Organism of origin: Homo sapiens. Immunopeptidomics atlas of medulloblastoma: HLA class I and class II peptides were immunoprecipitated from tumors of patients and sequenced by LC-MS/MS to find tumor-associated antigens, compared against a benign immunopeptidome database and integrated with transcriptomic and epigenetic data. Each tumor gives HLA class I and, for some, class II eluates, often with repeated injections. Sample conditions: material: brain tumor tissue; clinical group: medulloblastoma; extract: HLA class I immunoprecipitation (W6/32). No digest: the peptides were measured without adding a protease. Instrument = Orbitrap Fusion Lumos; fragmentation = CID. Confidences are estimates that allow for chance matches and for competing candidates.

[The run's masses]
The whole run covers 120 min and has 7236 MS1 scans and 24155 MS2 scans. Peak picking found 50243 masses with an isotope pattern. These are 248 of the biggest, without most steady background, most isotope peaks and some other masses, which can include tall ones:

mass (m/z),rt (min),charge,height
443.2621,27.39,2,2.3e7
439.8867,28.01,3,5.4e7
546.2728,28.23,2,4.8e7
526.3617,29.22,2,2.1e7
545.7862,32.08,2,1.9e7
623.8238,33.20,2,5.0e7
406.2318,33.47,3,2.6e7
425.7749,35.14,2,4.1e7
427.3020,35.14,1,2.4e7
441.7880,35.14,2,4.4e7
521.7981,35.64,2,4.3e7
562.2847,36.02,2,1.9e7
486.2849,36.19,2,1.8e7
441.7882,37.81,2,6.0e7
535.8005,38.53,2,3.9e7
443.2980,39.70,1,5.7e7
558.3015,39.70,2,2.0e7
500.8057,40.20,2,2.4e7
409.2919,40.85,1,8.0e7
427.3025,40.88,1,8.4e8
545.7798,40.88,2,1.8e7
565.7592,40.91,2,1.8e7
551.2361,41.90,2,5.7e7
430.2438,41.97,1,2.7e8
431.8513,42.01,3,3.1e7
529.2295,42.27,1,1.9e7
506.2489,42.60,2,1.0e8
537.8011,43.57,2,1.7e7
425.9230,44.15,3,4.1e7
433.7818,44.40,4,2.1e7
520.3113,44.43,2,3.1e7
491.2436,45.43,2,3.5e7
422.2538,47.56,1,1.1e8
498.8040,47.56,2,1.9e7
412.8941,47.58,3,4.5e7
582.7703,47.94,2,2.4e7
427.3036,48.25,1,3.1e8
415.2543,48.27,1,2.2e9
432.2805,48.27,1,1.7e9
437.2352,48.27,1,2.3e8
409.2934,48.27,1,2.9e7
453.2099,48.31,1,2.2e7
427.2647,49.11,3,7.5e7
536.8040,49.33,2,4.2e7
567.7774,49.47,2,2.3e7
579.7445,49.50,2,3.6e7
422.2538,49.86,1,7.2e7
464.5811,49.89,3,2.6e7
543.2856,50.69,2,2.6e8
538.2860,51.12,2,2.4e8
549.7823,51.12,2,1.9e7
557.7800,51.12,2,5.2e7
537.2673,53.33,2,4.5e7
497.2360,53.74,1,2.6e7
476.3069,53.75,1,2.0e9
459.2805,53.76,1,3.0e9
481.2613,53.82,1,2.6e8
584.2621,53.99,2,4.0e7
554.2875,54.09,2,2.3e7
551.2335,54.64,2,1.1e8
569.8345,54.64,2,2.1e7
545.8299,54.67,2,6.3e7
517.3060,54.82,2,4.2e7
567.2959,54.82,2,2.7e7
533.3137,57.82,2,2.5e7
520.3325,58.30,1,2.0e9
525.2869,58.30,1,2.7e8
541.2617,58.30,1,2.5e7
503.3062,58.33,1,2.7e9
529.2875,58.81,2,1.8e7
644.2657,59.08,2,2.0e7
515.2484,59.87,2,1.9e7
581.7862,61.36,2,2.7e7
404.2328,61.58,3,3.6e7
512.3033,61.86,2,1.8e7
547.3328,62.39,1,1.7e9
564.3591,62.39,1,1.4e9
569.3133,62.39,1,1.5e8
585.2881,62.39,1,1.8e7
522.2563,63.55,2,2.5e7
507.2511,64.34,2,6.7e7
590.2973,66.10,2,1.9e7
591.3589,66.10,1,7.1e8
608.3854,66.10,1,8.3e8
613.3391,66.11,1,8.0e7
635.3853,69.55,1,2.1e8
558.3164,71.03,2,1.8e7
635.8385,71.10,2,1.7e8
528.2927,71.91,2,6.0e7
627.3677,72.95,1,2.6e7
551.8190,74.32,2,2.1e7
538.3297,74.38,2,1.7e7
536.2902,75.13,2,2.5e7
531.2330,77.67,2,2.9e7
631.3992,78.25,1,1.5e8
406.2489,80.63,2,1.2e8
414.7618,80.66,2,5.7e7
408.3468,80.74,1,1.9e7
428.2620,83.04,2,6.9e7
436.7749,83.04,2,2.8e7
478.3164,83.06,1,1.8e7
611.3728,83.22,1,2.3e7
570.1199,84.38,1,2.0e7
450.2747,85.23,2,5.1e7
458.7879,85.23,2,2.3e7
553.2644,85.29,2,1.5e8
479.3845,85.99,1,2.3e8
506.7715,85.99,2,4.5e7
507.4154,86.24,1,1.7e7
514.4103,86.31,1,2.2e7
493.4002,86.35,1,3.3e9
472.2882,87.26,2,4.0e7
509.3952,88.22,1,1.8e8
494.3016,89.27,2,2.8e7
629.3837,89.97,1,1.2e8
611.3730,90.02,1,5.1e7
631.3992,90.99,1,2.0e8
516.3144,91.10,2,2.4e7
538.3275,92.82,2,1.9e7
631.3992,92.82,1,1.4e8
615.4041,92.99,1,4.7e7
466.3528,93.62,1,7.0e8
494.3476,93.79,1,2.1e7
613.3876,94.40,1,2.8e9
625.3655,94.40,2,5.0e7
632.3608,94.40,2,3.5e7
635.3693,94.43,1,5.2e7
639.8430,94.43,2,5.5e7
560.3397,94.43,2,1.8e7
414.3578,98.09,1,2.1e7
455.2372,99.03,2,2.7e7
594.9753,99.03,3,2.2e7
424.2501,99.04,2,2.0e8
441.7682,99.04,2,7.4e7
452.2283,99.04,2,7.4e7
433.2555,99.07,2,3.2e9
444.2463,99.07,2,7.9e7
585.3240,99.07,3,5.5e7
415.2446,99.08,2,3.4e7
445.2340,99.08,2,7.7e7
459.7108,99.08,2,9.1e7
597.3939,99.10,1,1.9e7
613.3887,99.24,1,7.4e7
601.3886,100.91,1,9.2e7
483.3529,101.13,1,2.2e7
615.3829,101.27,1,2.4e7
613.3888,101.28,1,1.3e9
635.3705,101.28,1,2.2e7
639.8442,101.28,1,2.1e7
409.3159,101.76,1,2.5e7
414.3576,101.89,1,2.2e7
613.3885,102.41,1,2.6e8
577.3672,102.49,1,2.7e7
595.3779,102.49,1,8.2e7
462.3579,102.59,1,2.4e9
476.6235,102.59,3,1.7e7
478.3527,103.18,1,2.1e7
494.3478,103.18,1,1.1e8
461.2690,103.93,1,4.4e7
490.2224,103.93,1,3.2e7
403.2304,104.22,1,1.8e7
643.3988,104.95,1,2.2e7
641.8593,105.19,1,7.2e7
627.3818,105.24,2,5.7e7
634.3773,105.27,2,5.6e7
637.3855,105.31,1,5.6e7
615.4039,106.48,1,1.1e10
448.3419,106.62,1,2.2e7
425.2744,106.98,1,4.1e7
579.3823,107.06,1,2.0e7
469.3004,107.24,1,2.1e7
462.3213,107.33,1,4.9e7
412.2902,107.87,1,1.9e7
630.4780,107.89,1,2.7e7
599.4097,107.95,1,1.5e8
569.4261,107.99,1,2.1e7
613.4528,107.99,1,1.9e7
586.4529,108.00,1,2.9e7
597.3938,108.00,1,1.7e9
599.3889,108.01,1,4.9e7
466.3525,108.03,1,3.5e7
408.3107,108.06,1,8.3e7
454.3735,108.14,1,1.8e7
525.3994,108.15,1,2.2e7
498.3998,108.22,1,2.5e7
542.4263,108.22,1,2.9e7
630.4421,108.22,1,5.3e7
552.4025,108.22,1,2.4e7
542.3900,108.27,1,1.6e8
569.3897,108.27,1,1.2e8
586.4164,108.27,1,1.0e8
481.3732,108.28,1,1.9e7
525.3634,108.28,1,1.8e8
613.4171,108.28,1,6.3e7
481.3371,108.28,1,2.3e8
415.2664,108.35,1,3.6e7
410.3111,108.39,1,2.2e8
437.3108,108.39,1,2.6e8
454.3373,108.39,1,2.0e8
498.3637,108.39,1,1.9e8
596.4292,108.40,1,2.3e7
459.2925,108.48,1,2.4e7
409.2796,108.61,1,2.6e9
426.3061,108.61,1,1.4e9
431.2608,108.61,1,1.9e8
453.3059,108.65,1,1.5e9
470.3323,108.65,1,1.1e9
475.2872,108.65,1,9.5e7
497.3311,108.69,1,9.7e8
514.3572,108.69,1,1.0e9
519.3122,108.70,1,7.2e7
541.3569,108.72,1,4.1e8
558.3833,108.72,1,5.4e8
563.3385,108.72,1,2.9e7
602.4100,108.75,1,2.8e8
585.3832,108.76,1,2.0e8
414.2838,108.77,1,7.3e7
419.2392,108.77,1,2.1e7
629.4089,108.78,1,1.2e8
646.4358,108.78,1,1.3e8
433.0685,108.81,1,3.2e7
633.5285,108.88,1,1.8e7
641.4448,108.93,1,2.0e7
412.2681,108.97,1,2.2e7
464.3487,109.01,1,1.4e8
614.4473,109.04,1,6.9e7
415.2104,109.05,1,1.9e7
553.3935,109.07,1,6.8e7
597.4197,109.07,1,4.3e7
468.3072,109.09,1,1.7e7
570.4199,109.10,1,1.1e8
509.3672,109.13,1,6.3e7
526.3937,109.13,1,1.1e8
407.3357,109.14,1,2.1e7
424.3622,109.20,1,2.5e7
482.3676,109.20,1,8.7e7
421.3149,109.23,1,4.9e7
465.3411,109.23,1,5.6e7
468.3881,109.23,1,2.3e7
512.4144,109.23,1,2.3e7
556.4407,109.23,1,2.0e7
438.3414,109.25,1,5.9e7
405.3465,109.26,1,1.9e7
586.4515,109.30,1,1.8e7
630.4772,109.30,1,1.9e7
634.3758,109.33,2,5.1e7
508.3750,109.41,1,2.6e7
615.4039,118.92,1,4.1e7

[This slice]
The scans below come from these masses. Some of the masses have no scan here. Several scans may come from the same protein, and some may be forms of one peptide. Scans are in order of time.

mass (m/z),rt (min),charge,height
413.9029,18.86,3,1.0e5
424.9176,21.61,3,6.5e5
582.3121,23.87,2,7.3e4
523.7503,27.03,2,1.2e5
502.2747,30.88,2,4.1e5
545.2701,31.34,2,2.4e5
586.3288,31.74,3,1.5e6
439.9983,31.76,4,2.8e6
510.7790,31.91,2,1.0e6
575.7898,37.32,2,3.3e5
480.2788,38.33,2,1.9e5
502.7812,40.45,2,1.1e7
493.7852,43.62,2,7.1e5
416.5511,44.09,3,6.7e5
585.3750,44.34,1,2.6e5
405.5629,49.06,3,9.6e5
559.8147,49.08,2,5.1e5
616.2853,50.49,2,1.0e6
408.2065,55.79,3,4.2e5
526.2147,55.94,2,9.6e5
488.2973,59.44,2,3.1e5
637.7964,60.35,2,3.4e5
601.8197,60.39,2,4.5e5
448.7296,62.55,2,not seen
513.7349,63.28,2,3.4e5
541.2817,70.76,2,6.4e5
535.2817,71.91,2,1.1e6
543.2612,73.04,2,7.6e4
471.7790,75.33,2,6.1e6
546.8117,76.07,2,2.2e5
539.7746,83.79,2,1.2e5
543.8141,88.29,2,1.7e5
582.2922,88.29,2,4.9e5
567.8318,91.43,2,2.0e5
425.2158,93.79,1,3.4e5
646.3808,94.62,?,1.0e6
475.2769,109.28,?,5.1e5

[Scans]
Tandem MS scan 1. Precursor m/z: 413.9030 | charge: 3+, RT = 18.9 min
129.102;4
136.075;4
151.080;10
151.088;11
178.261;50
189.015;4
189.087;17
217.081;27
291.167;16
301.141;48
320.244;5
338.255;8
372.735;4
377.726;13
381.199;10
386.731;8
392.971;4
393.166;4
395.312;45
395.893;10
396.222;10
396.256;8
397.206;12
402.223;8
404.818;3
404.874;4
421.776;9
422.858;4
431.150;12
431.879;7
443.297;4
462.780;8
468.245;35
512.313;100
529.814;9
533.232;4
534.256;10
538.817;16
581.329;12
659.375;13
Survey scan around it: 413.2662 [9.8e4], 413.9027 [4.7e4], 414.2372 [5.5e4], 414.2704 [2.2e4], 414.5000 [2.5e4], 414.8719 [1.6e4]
Best candidate: SEVKSKIASKY (0.99)
Assignments:
136.08: Imm-Y
189.09: a2
217.08: b2
291.17: y5++
377.73: b7-H2O++
386.73: b7++
397.21: y3
443.30: int(VKSK)
462.78: y8++
468.25: y4
512.31: y9++
529.81: b10++
581.33: y5
659.38: b6

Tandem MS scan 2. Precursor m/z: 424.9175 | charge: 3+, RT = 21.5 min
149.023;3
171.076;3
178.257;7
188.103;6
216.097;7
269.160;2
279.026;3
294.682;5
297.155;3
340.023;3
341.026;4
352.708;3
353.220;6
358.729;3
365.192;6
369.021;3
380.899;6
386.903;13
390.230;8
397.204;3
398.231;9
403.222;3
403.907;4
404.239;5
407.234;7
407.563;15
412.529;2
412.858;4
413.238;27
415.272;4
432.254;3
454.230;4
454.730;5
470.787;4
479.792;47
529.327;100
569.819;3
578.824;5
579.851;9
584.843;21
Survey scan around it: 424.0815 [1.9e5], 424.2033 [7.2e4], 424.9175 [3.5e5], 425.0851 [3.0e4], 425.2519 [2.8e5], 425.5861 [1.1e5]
Best candidate: NTVELKRAVSR (0.99)
Assignments:
188.10: a2
216.10: b2
294.68: y5++
297.16: b3-H2O
353.22: y9+++
358.73: y6++
386.90: y10+++
415.27: y7++
432.25: y4
470.79: y8-H2O++
479.79: y8++
529.33: y9++
579.85: y10++

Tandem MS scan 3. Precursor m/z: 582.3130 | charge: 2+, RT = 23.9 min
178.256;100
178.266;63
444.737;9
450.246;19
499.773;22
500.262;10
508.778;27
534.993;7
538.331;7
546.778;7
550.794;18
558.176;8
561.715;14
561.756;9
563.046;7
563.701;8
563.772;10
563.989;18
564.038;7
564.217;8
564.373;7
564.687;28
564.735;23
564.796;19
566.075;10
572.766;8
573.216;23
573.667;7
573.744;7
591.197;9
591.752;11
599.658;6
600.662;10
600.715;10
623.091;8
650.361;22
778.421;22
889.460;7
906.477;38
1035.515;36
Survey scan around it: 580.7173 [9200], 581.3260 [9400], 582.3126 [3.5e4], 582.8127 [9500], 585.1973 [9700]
Best candidate: KEQQSLQRF (0.99)
Assignments:
444.74: y7-H2O++
450.25: y3
499.77: b8++
650.36: y5
778.42: y6
889.46: y7-NH3
906.48: y7
1035.52: y8

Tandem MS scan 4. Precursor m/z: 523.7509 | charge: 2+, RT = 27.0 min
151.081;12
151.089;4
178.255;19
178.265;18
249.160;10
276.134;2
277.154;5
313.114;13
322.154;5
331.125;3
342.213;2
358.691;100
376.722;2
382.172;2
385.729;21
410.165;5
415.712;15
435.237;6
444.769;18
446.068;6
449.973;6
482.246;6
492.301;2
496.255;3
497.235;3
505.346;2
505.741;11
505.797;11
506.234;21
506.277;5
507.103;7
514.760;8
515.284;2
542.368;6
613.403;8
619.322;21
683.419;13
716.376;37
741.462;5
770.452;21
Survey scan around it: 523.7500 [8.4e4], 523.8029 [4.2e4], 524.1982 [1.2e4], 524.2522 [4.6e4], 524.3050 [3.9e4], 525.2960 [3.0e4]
Best candidate: ESNPPSLM[Oxidation]R (0.99)
Assignments:
313.11: b3-H2O
322.15: y2
331.13: b3
358.69: y6++
410.17: b4-H2O
415.71: y7++
435.24: y3
619.32: y5
716.38: y6

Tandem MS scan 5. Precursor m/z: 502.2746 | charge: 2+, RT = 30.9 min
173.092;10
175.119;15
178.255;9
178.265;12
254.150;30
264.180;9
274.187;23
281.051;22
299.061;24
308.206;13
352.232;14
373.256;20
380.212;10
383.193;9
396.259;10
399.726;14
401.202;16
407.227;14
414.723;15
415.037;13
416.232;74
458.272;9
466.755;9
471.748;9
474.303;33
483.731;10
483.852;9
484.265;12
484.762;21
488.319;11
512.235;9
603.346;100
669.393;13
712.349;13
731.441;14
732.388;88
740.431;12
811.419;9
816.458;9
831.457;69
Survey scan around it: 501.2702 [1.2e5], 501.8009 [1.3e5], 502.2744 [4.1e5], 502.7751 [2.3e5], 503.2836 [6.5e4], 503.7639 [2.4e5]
Best candidate: ATVEETVVR (0.99)
Assignments:
173.09: b2
175.12: y1
254.15: b3-H2O
274.19: y2
373.26: y3
383.19: b4-H2O
401.20: b4
407.23: y7-H2O++
416.23: y7++
466.76: y8++
474.30: y4
512.24: b5-H2O
603.35: y5
712.35: b7-H2O
732.39: y6
811.42: b8-H2O
831.46: y7

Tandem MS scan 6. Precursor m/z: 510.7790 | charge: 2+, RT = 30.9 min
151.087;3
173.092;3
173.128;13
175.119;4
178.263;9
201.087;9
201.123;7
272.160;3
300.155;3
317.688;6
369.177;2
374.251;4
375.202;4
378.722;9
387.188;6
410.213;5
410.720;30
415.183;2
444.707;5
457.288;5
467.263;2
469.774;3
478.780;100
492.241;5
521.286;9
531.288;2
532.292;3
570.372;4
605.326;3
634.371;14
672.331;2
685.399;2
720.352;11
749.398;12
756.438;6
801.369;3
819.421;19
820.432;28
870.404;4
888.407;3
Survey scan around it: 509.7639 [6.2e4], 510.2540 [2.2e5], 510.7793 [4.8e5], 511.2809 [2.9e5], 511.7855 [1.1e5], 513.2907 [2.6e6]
Best candidate: SLADIM[Oxidation]AKR (0.99)
Assignments:
173.13: a2
175.12: y1
201.12: b2
272.16: b3
300.16: int(LAD)
317.69: y5++
369.18: b4-H2O
374.25: y3
375.20: y6++
378.72: y7-CH4SO++
387.19: b4
410.72: y7++
457.29: y4-CH4SO
467.26: y8++
478.78: p-CH4SO++
521.29: y4
570.37: y5-CH4SO
634.37: y5
685.40: y6-CH4SO
749.40: y6
756.44: y7-CH4SO
820.43: y7

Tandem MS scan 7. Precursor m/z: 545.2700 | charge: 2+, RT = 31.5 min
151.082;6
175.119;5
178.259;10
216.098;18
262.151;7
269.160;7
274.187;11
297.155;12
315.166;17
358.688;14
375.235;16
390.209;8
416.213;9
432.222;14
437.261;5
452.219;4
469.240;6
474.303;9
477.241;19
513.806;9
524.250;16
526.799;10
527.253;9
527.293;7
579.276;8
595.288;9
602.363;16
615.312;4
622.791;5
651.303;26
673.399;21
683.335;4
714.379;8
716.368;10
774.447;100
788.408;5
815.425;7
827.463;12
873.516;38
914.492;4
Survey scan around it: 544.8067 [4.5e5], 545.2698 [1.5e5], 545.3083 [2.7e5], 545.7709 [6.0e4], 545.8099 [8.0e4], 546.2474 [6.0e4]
Best candidate: EPFPAASGSAR (0.99)
Assignments:
175.12: y1
358.69: y8++
390.21: y4
432.22: y9++
477.24: y5
524.25: b5-H2O
595.29: b6-H2O
716.37: y8

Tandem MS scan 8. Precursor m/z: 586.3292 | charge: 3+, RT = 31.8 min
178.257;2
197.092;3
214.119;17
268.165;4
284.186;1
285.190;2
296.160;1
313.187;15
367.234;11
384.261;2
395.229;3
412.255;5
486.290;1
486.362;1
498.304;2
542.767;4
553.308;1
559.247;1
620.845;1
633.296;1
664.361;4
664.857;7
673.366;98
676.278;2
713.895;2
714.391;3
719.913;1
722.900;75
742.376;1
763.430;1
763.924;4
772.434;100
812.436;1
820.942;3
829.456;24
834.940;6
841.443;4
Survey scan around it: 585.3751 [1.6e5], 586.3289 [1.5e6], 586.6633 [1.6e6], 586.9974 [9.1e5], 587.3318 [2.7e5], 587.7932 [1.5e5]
Best candidate: VNVVPTFGKKKGPNANS (0.90)
Assignments:
197.09: b2-NH3
214.12: b2
285.19: a3
296.16: b3-NH3
313.19: b3
384.26: a4
395.23: b4-NH3
412.26: b4
553.31: y16+++
559.25: y6
664.36: y13-H2O++
664.86: y13-NH3++
673.37: y13++
713.90: y14-H2O++
714.39: y14-NH3++
722.90: y14++
763.43: y15-H2O++
763.92: y15-NH3++
772.43: y15++
820.94: y16-NH3++
829.46: y16++

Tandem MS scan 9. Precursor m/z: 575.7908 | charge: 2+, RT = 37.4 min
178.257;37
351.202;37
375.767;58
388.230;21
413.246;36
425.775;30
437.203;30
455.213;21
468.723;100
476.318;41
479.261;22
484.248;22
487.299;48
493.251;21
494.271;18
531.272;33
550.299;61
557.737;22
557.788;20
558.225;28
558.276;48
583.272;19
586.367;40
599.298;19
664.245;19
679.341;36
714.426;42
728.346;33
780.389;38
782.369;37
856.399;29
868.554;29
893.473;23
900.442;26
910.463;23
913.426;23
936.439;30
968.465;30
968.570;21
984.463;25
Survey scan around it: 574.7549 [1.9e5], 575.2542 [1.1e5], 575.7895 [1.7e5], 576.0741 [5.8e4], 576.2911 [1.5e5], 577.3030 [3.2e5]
Best candidate: QELTEAQKGF (0.99)
Assignments:
351.20: y3
455.21: b4-NH3
479.26: y4
484.25: b9-H2O++
493.25: b9++
550.30: y5
583.27: b5-H2O
679.34: y6
780.39: y7
782.37: b7-H2O
893.47: y8
910.46: b8-H2O
968.47: b9-NH3

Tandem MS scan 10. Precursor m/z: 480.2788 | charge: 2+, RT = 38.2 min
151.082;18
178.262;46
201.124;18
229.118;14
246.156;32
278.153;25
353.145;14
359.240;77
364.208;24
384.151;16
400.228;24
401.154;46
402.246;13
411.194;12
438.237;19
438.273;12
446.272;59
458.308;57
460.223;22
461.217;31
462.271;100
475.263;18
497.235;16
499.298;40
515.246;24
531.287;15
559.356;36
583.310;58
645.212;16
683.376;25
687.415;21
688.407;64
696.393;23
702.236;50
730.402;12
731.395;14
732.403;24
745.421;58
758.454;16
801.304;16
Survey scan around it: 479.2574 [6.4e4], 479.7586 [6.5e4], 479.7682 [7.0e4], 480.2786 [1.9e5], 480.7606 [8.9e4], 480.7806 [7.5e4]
Best candidate: LTTLEVAGR (0.90)
Assignments:
364.21: y7-H2O++
402.25: y4
531.29: y5
745.42: y7

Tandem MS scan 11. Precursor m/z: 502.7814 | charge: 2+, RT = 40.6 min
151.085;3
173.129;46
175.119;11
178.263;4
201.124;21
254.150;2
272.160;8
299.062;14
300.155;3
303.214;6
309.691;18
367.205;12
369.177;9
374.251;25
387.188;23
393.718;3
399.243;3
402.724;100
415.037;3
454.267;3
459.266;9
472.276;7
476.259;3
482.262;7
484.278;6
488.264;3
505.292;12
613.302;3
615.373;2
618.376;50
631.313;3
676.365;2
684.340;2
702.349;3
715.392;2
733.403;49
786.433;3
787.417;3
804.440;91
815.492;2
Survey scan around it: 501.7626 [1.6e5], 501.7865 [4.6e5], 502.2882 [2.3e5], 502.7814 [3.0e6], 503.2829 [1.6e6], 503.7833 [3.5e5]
Relative to scan 6, this peptide measures about 16.00 Da lighter. Recurring here: that scan's b2, b3, b4, y1 and y3. Moved by the same mass, divided by the ion's charge: that scan's y4 to 505.29, y5 to 618.38, y5++ to 309.69, y6 to 733.40, y6++ to 367.21.
Best candidate: SLADIMAKR (0.99)
Assignments:
173.13: a2
175.12: y1
201.12: b2
254.15: b3-H2O
272.16: b3
300.16: int(LAD)
303.21: y2
309.69: y5++
367.21: y6++
369.18: b4-H2O
374.25: y3
387.19: b4
393.72: y7-H2O++
402.72: y7++
459.27: y8++
482.26: b5-H2O
488.26: y4-NH3
505.29: y4
613.30: b6-H2O
618.38: y5
631.31: b6
684.34: b7-H2O
702.35: b7
715.39: y6-H2O
733.40: y6
786.43: y7-H2O
787.42: y7-NH3
804.44: y7

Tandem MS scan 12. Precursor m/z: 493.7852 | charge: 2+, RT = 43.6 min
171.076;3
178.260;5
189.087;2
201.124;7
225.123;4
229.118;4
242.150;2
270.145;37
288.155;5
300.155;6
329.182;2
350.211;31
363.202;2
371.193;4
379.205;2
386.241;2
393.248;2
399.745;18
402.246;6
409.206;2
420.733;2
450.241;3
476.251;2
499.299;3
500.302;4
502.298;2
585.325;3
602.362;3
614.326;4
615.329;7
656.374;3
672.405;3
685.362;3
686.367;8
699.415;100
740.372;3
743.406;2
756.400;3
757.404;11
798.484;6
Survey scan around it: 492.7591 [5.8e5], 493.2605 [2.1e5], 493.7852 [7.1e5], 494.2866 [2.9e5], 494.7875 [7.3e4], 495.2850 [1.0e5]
Best candidate: STVPSILNR (0.99)
Assignments:
171.08: b2-H2O
189.09: b2
201.12: int(TV)
270.15: b3-H2O
288.16: b3
350.21: y6++
399.75: y7++
402.25: y3
585.33: b6
602.36: y5
699.42: y6
798.48: y7
Probable second peptide in the scan: DLAADPLNR, 2+, precursor 492.76. Ions: b2 229.12, b3 300.16, b4 371.19, y4 499.30, y5 614.33, y6 685.36, y7 756.40

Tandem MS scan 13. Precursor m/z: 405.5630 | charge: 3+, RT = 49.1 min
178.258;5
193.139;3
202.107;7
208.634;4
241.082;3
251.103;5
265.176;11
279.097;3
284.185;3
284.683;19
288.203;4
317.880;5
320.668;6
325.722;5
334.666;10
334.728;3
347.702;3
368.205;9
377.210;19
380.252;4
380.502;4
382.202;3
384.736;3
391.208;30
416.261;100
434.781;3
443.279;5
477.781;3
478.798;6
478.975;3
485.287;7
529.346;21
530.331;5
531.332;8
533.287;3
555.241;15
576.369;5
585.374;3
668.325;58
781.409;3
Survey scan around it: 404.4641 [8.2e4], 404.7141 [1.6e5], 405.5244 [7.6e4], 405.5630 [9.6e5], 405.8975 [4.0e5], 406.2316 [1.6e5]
Best candidate: EEAKDLIQRL (0.99)
Assignments:
208.63: y3++
241.08: b2-H2O
265.18: y4++
288.20: y2
334.67: b6-H2O++
391.21: b7-H2O++
416.26: y3
443.28: y7++
478.80: y8++
529.35: y4
533.29: b9-H2O++
555.24: b5-H2O
668.33: b6-H2O
781.41: b7-H2O

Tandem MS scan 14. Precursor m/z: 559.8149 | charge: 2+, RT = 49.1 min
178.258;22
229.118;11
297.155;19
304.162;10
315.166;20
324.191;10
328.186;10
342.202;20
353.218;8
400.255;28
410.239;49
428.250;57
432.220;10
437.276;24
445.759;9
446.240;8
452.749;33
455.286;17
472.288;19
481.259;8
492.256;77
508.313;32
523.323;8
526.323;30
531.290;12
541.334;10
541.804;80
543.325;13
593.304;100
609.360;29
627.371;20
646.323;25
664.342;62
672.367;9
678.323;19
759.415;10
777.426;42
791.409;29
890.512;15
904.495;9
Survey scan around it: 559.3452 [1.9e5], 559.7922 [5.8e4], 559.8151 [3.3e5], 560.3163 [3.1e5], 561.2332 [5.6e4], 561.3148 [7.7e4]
Best candidate: EVILATPYGR (0.99)
Assignments:
229.12: b2
297.16: y5++
324.19: b3-H2O
342.20: b3
437.28: b4-H2O
445.76: y8++
455.29: b4
492.26: y4
508.31: b5-H2O
526.32: b5
593.30: y5
609.36: b6-H2O
627.37: b6
664.34: y6
759.42: y7-H2O
777.43: y7
890.51: y8

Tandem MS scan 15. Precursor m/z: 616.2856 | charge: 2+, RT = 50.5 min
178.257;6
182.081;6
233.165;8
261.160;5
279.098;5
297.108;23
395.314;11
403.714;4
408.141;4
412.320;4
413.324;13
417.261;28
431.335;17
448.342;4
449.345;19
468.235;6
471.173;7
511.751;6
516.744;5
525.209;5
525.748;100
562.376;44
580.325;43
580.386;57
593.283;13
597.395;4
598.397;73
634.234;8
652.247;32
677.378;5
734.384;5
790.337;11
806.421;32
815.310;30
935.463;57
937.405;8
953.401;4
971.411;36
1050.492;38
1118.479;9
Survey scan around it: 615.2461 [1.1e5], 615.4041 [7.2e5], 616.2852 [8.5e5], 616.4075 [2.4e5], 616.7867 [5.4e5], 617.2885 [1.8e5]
Best candidate: IFRYPEEDY (0.99)
Assignments:
182.08: y1
233.17: a2
261.16: b2
279.10: y2-H2O
297.11: y2
403.71: b6++
408.14: y3-H2O
417.26: b3
468.24: b7++
471.17: int(PEED)
516.74: b8-H2O++
525.75: b8++
580.33: b4
634.23: y5-H2O
652.25: y5
677.38: b5
806.42: b6
815.31: y6
935.46: b7
953.40: y7-H2O
971.41: y7
1050.49: b8
1118.48: y8

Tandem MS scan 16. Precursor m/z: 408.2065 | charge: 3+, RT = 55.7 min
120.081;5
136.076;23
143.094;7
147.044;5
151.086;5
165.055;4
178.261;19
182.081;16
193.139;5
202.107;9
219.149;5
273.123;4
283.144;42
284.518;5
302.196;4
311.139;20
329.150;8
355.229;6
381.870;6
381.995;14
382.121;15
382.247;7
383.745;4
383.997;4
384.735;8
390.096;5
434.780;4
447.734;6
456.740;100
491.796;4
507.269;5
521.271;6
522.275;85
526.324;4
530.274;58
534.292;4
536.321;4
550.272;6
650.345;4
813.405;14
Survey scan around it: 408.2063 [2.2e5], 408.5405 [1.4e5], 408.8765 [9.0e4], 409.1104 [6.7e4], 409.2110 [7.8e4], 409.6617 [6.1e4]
Best candidate: YFVPLHHFY (0.99)
Assignments:
120.08: Imm-F
136.08: Imm-Y
182.08: y1
283.14: a2
311.14: b2
329.15: y2
447.73: b7++
456.74: y7++
521.27: b8++
530.27: y8++
813.41: y6

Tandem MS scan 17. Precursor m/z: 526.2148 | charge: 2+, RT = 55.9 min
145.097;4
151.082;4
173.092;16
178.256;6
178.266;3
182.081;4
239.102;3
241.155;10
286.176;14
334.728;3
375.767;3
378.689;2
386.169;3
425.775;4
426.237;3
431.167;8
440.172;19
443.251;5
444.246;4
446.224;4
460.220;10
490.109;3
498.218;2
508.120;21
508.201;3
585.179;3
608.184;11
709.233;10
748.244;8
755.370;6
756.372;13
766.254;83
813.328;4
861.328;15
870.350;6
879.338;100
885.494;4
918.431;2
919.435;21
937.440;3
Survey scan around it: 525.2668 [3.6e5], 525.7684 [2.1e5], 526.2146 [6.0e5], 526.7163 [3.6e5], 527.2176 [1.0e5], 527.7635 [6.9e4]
Best candidate: unidentified

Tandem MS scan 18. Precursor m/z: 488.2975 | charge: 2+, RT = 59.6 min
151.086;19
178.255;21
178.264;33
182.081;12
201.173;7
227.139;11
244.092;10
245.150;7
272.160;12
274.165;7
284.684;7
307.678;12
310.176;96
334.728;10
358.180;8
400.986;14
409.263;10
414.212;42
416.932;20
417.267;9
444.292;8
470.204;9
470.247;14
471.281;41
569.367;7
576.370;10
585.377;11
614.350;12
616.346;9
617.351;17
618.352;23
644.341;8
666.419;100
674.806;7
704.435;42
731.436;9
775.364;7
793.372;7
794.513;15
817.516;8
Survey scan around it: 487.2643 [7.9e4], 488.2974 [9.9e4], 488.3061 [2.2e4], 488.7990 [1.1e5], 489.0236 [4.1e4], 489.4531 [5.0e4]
Best candidate: SALPLAIKY (0.98)
Assignments:
182.08: y1
272.16: b3
310.18: y2
409.26: y7++
666.42: b7
704.44: y6
794.51: b8
817.52: y7

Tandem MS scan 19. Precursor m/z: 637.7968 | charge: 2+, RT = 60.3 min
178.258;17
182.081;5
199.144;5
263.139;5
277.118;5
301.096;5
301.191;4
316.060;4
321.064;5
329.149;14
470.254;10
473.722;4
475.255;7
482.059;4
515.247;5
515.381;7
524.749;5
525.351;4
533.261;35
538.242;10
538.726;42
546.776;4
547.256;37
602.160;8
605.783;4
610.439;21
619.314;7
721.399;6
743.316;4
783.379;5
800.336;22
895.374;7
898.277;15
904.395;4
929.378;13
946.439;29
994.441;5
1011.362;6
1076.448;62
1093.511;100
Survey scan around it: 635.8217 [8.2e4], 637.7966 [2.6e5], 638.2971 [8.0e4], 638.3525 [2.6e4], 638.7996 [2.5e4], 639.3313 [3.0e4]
Best candidate: VVFEGNHYFY (0.99)
Assignments:
182.08: y1
199.14: b2
277.12: int(FE)
329.15: y2
473.72: b8++
475.26: b4
538.73: y8++
547.26: b9++
743.32: y5
783.38: b7
800.34: y6
929.38: y7
946.44: b8
1076.45: y8
1093.51: b9

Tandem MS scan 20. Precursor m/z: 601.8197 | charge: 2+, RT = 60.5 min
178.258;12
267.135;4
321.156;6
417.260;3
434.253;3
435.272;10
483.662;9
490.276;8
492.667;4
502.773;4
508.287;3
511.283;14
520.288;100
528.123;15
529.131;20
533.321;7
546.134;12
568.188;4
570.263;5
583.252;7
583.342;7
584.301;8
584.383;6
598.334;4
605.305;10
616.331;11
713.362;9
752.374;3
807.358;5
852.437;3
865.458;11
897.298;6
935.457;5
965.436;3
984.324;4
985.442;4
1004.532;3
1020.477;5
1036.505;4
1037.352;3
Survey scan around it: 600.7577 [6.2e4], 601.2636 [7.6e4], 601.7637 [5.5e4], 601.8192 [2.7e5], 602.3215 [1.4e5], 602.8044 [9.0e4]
Best candidate: GYLRDFLRY (0.99)
Assignments:
321.16: y2-NH3
417.26: int(FLR)
490.28: b4
502.77: b8-NH3++
511.28: b8++
598.33: y4
605.31: b5
713.36: y5
752.37: b6
852.44: y6-NH3
865.46: b7
1004.53: b8-NH3

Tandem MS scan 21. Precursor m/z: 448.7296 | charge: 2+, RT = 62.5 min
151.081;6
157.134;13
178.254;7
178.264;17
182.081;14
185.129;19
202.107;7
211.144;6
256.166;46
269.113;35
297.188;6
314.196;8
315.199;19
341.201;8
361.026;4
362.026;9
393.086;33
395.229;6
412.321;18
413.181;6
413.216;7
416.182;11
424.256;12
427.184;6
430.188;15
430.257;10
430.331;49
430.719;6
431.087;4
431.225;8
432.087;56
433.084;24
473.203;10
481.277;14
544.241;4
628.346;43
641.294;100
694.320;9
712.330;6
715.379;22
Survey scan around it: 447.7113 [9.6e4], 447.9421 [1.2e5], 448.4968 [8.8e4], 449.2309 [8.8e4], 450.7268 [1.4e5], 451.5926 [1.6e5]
Best candidate: ALAPAGFSY (0.99)
Assignments:
157.13: a2
182.08: y1
185.13: b2
256.17: b3
269.11: y2
416.18: y3
424.26: b5
473.20: y4
481.28: b6
544.24: y5
628.35: b7
641.29: y6
694.32: y7-H2O
712.33: y7
715.38: b8

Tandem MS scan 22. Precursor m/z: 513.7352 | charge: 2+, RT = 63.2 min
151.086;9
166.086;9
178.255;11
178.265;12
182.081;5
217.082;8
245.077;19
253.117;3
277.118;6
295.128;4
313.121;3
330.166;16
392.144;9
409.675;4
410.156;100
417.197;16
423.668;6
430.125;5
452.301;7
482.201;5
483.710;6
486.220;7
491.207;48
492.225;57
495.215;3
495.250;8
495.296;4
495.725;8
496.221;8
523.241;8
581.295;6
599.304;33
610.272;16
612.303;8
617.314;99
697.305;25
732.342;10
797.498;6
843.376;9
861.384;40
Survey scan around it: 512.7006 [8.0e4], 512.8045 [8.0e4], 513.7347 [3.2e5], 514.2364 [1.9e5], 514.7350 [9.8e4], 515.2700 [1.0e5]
Best candidate: SEISSIDEF (0.99)
Assignments:
166.09: y1
217.08: b2
245.08: int(DE)
277.12: y2-H2O
295.13: y2
330.17: b3
392.14: y3-H2O
410.16: y3
417.20: b4
486.22: b5-H2O
523.24: y4
599.30: b6-H2O
610.27: y5
617.31: b6
697.31: y6
732.34: b7
843.38: b8-H2O
861.38: b8

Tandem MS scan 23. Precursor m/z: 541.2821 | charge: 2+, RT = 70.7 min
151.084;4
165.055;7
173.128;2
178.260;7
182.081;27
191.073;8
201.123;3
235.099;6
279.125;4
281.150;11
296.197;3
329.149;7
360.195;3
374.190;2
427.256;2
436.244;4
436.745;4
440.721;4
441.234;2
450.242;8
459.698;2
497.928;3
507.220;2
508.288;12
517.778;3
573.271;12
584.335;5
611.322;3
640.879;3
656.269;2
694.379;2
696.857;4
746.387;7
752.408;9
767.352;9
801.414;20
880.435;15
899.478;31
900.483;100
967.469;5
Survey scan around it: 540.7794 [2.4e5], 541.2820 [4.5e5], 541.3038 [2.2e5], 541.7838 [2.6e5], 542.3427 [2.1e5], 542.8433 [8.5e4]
Best candidate: [Gln->pyro-Glu]-QLYDKGLVY (0.70); else YGPAELGLVY (0.20)
Assignments (first sequence):
182.08: y1
281.15: y2
360.20: a3
694.38: y6
801.41: b7
900.48: b8
Probable second peptide in the scan: LSLGHPFFY, 2+, precursor 540.78. Ions: b2 201.12, y2 329.15, b5 508.29, y4 573.27, b7 752.41, y6 767.35, y7 880.44, b8 899.48, y8 967.47

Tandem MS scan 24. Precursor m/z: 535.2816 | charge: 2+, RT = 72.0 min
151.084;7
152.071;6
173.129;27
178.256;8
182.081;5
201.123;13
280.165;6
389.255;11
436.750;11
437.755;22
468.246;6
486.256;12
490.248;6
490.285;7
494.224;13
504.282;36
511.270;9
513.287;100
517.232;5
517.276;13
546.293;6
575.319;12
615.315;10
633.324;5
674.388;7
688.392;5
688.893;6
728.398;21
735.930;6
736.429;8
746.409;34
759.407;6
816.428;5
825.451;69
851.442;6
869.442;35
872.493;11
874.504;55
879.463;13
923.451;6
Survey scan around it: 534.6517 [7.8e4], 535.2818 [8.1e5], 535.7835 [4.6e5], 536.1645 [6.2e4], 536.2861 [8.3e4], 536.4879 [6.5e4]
Best candidate: ISPSTFALSF (0.85); else another sequence or form (0.15)
Assignments:
173.13: a2
201.12: b2
280.17: b3-H2O
468.25: b5-H2O
486.26: b5
615.32: b6-H2O
633.32: b6
851.44: y8-H2O
869.44: y8

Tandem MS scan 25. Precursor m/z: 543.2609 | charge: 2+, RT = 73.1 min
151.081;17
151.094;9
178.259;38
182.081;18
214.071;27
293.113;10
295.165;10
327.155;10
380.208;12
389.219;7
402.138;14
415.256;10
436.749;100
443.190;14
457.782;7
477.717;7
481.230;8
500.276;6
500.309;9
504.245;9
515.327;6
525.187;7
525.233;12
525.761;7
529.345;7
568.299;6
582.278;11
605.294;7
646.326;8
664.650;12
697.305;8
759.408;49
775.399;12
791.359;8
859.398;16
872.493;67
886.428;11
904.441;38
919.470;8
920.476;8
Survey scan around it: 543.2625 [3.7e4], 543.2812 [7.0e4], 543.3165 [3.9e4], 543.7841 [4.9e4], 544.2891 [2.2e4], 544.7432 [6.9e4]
Best candidate: FQLDTGLEY (0.99)
Assignments:
182.08: y1
293.11: y2-H2O
389.22: b3
481.23: y4
504.25: b4
582.28: y5
605.29: b5
697.31: y6
775.40: b7
886.43: b8-H2O
904.44: b8

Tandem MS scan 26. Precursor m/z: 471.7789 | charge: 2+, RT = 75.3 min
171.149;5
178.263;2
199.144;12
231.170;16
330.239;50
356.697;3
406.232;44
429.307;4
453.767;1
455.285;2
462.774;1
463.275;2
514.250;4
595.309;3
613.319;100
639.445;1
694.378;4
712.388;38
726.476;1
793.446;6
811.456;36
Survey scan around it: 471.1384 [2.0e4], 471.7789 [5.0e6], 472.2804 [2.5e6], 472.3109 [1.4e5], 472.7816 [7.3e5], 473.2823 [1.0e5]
Best candidate: SESPIVVVL (0.99)
Assignments:
171.15: int(VV-CO)
199.14: int(VV)
231.17: y2
330.24: y3
429.31: y4
462.77: p-H2O++
514.25: b5
595.31: b6-H2O
613.32: b6
639.45: y6
694.38: b7-H2O
712.39: b7
726.48: y7
793.45: b8-H2O
811.46: b8

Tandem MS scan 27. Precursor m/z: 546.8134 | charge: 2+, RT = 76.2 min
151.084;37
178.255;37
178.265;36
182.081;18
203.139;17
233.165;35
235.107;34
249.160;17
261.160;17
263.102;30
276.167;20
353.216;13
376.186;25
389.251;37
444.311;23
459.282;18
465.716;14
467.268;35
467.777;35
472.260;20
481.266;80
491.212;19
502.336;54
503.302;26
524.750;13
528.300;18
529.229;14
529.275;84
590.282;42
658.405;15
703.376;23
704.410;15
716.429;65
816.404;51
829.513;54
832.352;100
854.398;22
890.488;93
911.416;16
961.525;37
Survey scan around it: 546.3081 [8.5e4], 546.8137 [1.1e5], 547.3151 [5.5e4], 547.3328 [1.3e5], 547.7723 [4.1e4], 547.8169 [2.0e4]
Best candidate: ASYLRLWAL (0.99)
Assignments:
203.14: y2
467.78: y7++
472.26: b8-H2O++
481.27: b8++
658.41: y5
704.41: b6
890.49: b7
961.53: b8

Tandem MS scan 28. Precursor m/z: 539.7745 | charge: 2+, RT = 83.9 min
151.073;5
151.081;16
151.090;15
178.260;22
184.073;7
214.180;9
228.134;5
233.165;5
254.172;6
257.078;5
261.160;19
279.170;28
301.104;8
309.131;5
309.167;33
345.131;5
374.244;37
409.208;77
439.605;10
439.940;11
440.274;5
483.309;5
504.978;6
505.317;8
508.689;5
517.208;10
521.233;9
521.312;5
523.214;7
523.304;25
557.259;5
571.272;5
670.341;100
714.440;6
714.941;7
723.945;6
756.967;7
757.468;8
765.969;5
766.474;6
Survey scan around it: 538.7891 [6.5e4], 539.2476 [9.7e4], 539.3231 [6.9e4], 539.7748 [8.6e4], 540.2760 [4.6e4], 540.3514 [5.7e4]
Best candidate: DELQAILNY (0.90)
Assignments:
409.21: y3
557.26: b5
670.34: b6

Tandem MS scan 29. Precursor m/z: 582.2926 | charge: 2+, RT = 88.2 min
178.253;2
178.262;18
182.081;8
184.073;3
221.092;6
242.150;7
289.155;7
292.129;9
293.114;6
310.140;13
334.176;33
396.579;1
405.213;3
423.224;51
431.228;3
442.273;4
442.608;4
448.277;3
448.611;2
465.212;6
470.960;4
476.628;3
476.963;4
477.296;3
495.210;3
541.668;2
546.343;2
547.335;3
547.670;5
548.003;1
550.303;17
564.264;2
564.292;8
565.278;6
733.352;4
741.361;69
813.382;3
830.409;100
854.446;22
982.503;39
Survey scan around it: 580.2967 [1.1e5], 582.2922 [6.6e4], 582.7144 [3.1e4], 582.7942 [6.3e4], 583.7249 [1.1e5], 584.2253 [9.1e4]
Best candidate: YGIPFYLQY (0.99)
Assignments:
182.08: y1
221.09: b2
242.15: int(LQ)
292.13: y2-H2O
293.11: y2-NH3
310.14: y2
334.18: b3
405.21: y3-H2O
423.22: y3
431.23: b4
733.35: y5
741.36: b6
813.38: y6-NH3
830.41: y6
854.45: b7
982.50: b8

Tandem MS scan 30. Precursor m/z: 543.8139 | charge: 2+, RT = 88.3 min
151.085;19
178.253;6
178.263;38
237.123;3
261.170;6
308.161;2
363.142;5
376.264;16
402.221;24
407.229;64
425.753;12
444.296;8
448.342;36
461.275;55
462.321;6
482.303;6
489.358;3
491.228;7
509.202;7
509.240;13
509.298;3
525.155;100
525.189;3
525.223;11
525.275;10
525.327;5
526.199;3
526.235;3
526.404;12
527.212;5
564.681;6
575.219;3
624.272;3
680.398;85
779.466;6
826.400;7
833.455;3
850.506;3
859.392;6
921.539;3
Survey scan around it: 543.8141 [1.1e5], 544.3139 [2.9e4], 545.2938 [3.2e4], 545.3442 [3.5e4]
Best candidate: QEPLLVVAAF (0.90)
Assignments:
237.12: y2
308.16: y3
407.23: y4
680.40: b6
779.47: b7
850.51: b8
921.54: b9

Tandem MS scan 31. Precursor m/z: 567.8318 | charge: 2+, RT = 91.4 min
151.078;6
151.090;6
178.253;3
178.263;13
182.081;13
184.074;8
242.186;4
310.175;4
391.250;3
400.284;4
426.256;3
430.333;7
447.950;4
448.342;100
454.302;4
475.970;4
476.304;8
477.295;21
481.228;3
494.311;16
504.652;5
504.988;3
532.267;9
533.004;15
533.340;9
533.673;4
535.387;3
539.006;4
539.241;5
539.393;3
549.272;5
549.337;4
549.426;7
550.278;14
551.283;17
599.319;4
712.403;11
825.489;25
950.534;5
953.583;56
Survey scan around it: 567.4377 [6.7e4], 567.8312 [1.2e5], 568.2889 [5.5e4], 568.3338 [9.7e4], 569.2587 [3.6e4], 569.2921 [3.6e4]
Best candidate: AIWDLILKY (0.90)
Assignments:
182.08: y1
310.18: y2
477.30: b8++
599.32: b5
712.40: b6
825.49: b7
950.53: y7
953.58: b8

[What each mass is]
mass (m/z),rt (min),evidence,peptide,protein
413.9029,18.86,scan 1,SEVKSKIASKY,EXOC5
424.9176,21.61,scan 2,NTVELKRAVSR,HNRNPA0
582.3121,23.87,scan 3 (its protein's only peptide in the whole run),KEQQSLQRF,MIA3 (rests on one peptide)
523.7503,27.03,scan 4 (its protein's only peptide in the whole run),ESNPPSLM[Oxidation]R,TTC14 (rests on one peptide)
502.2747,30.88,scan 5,ATVEETVVR,PPP2R1A (or a close relative)
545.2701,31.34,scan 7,EPFPAASGSAR,SOX18
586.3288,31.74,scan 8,VNVVPTFGKKKGPNANS,FAU
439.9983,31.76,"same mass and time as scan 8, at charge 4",VNVVPTFGKKKGPNANS,FAU
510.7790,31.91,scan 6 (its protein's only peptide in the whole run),SLADIM[Oxidation]AKR,RPL24 (rests on one peptide)
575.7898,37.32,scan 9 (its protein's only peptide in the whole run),QELTEAQKGF,BST2 (rests on one peptide)
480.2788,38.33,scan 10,LTTLEVAGR,FAU
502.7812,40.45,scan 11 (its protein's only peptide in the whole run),SLADIMAKR,RPL24 (rests on one peptide)
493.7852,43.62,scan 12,STVPSILNR,ATP6V0A1
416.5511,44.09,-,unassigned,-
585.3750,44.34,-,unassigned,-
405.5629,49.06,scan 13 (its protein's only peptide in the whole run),EEAKDLIQRL,CDC42BPB (rests on one peptide)
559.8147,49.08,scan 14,EVILATPYGR,DENND4C
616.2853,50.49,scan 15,IFRYPEEDY,DENND4C
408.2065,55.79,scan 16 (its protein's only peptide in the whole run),YFVPLHHFY,PARVB (rests on one peptide)
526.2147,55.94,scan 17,unassigned,-
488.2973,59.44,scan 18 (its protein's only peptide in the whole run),SALPLAIKY,PLXNA1 (or a close relative) (rests on one peptide)
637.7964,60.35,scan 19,VVFEGNHYFY,RPN1
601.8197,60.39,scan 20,GYLRDFLRY,SPTLC2
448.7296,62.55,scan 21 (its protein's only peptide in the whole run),ALAPAGFSY,DOT1L (rests on one peptide)
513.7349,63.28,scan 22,SEISSIDEF,VPS28
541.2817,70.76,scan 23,[Gln->pyro-Glu]-QLYDKGLVY (uncertain),"IARS1, if the peptide is right"
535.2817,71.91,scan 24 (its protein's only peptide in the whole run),ISPSTFALSF,LRFN5 (rests on one peptide)
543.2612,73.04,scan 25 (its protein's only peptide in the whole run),FQLDTGLEY,BRCA1 (rests on one peptide)
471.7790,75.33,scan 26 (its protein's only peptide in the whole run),SESPIVVVL,SEC11C (or a close relative) (rests on one peptide)
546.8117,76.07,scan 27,ASYLRLWAL,ATP6V0A1 (or a close relative)
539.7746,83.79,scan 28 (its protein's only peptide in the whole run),DELQAILNY,LRBA (rests on one peptide)
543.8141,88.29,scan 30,QEPLLVVAAF,RPN1
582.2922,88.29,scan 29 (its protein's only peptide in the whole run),YGIPFYLQY,NAA20 (rests on one peptide)
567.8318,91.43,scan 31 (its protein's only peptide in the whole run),AIWDLILKY,ABCA2 (rests on one peptide)
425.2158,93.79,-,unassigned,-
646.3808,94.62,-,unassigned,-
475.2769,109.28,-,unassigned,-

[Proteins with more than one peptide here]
- Scans 8 and 10: 2 peptides of Ubiquitin-like FUBI-ribosomal protein eS30 fusion protein (FAU, P62861). These scans cover residues 62-70 and 117-133 of its 133 residues.
- Scans 12 and 27: 2 peptides of V-type proton ATPase 116 kDa subunit a 1 (ATP6V0A1, Q93050). These scans cover residues 346-354 and 736-744 of its 837 residues. 1 of the peptides could also come from a close relative.
- Scans 14 and 15: 2 peptides of DENN domain-containing protein 4C (DENND4C, Q5VZ89). These scans cover residues 116-125 and 212-220 of its 1909 residues.
- Scans 19 and 30: 2 peptides of Dolichyl-diphosphooligosaccharide--protein glycosyltransferase subunit 1 (RPN1, P04843). These scans cover residues 154-163 and 437-446 of its 607 residues.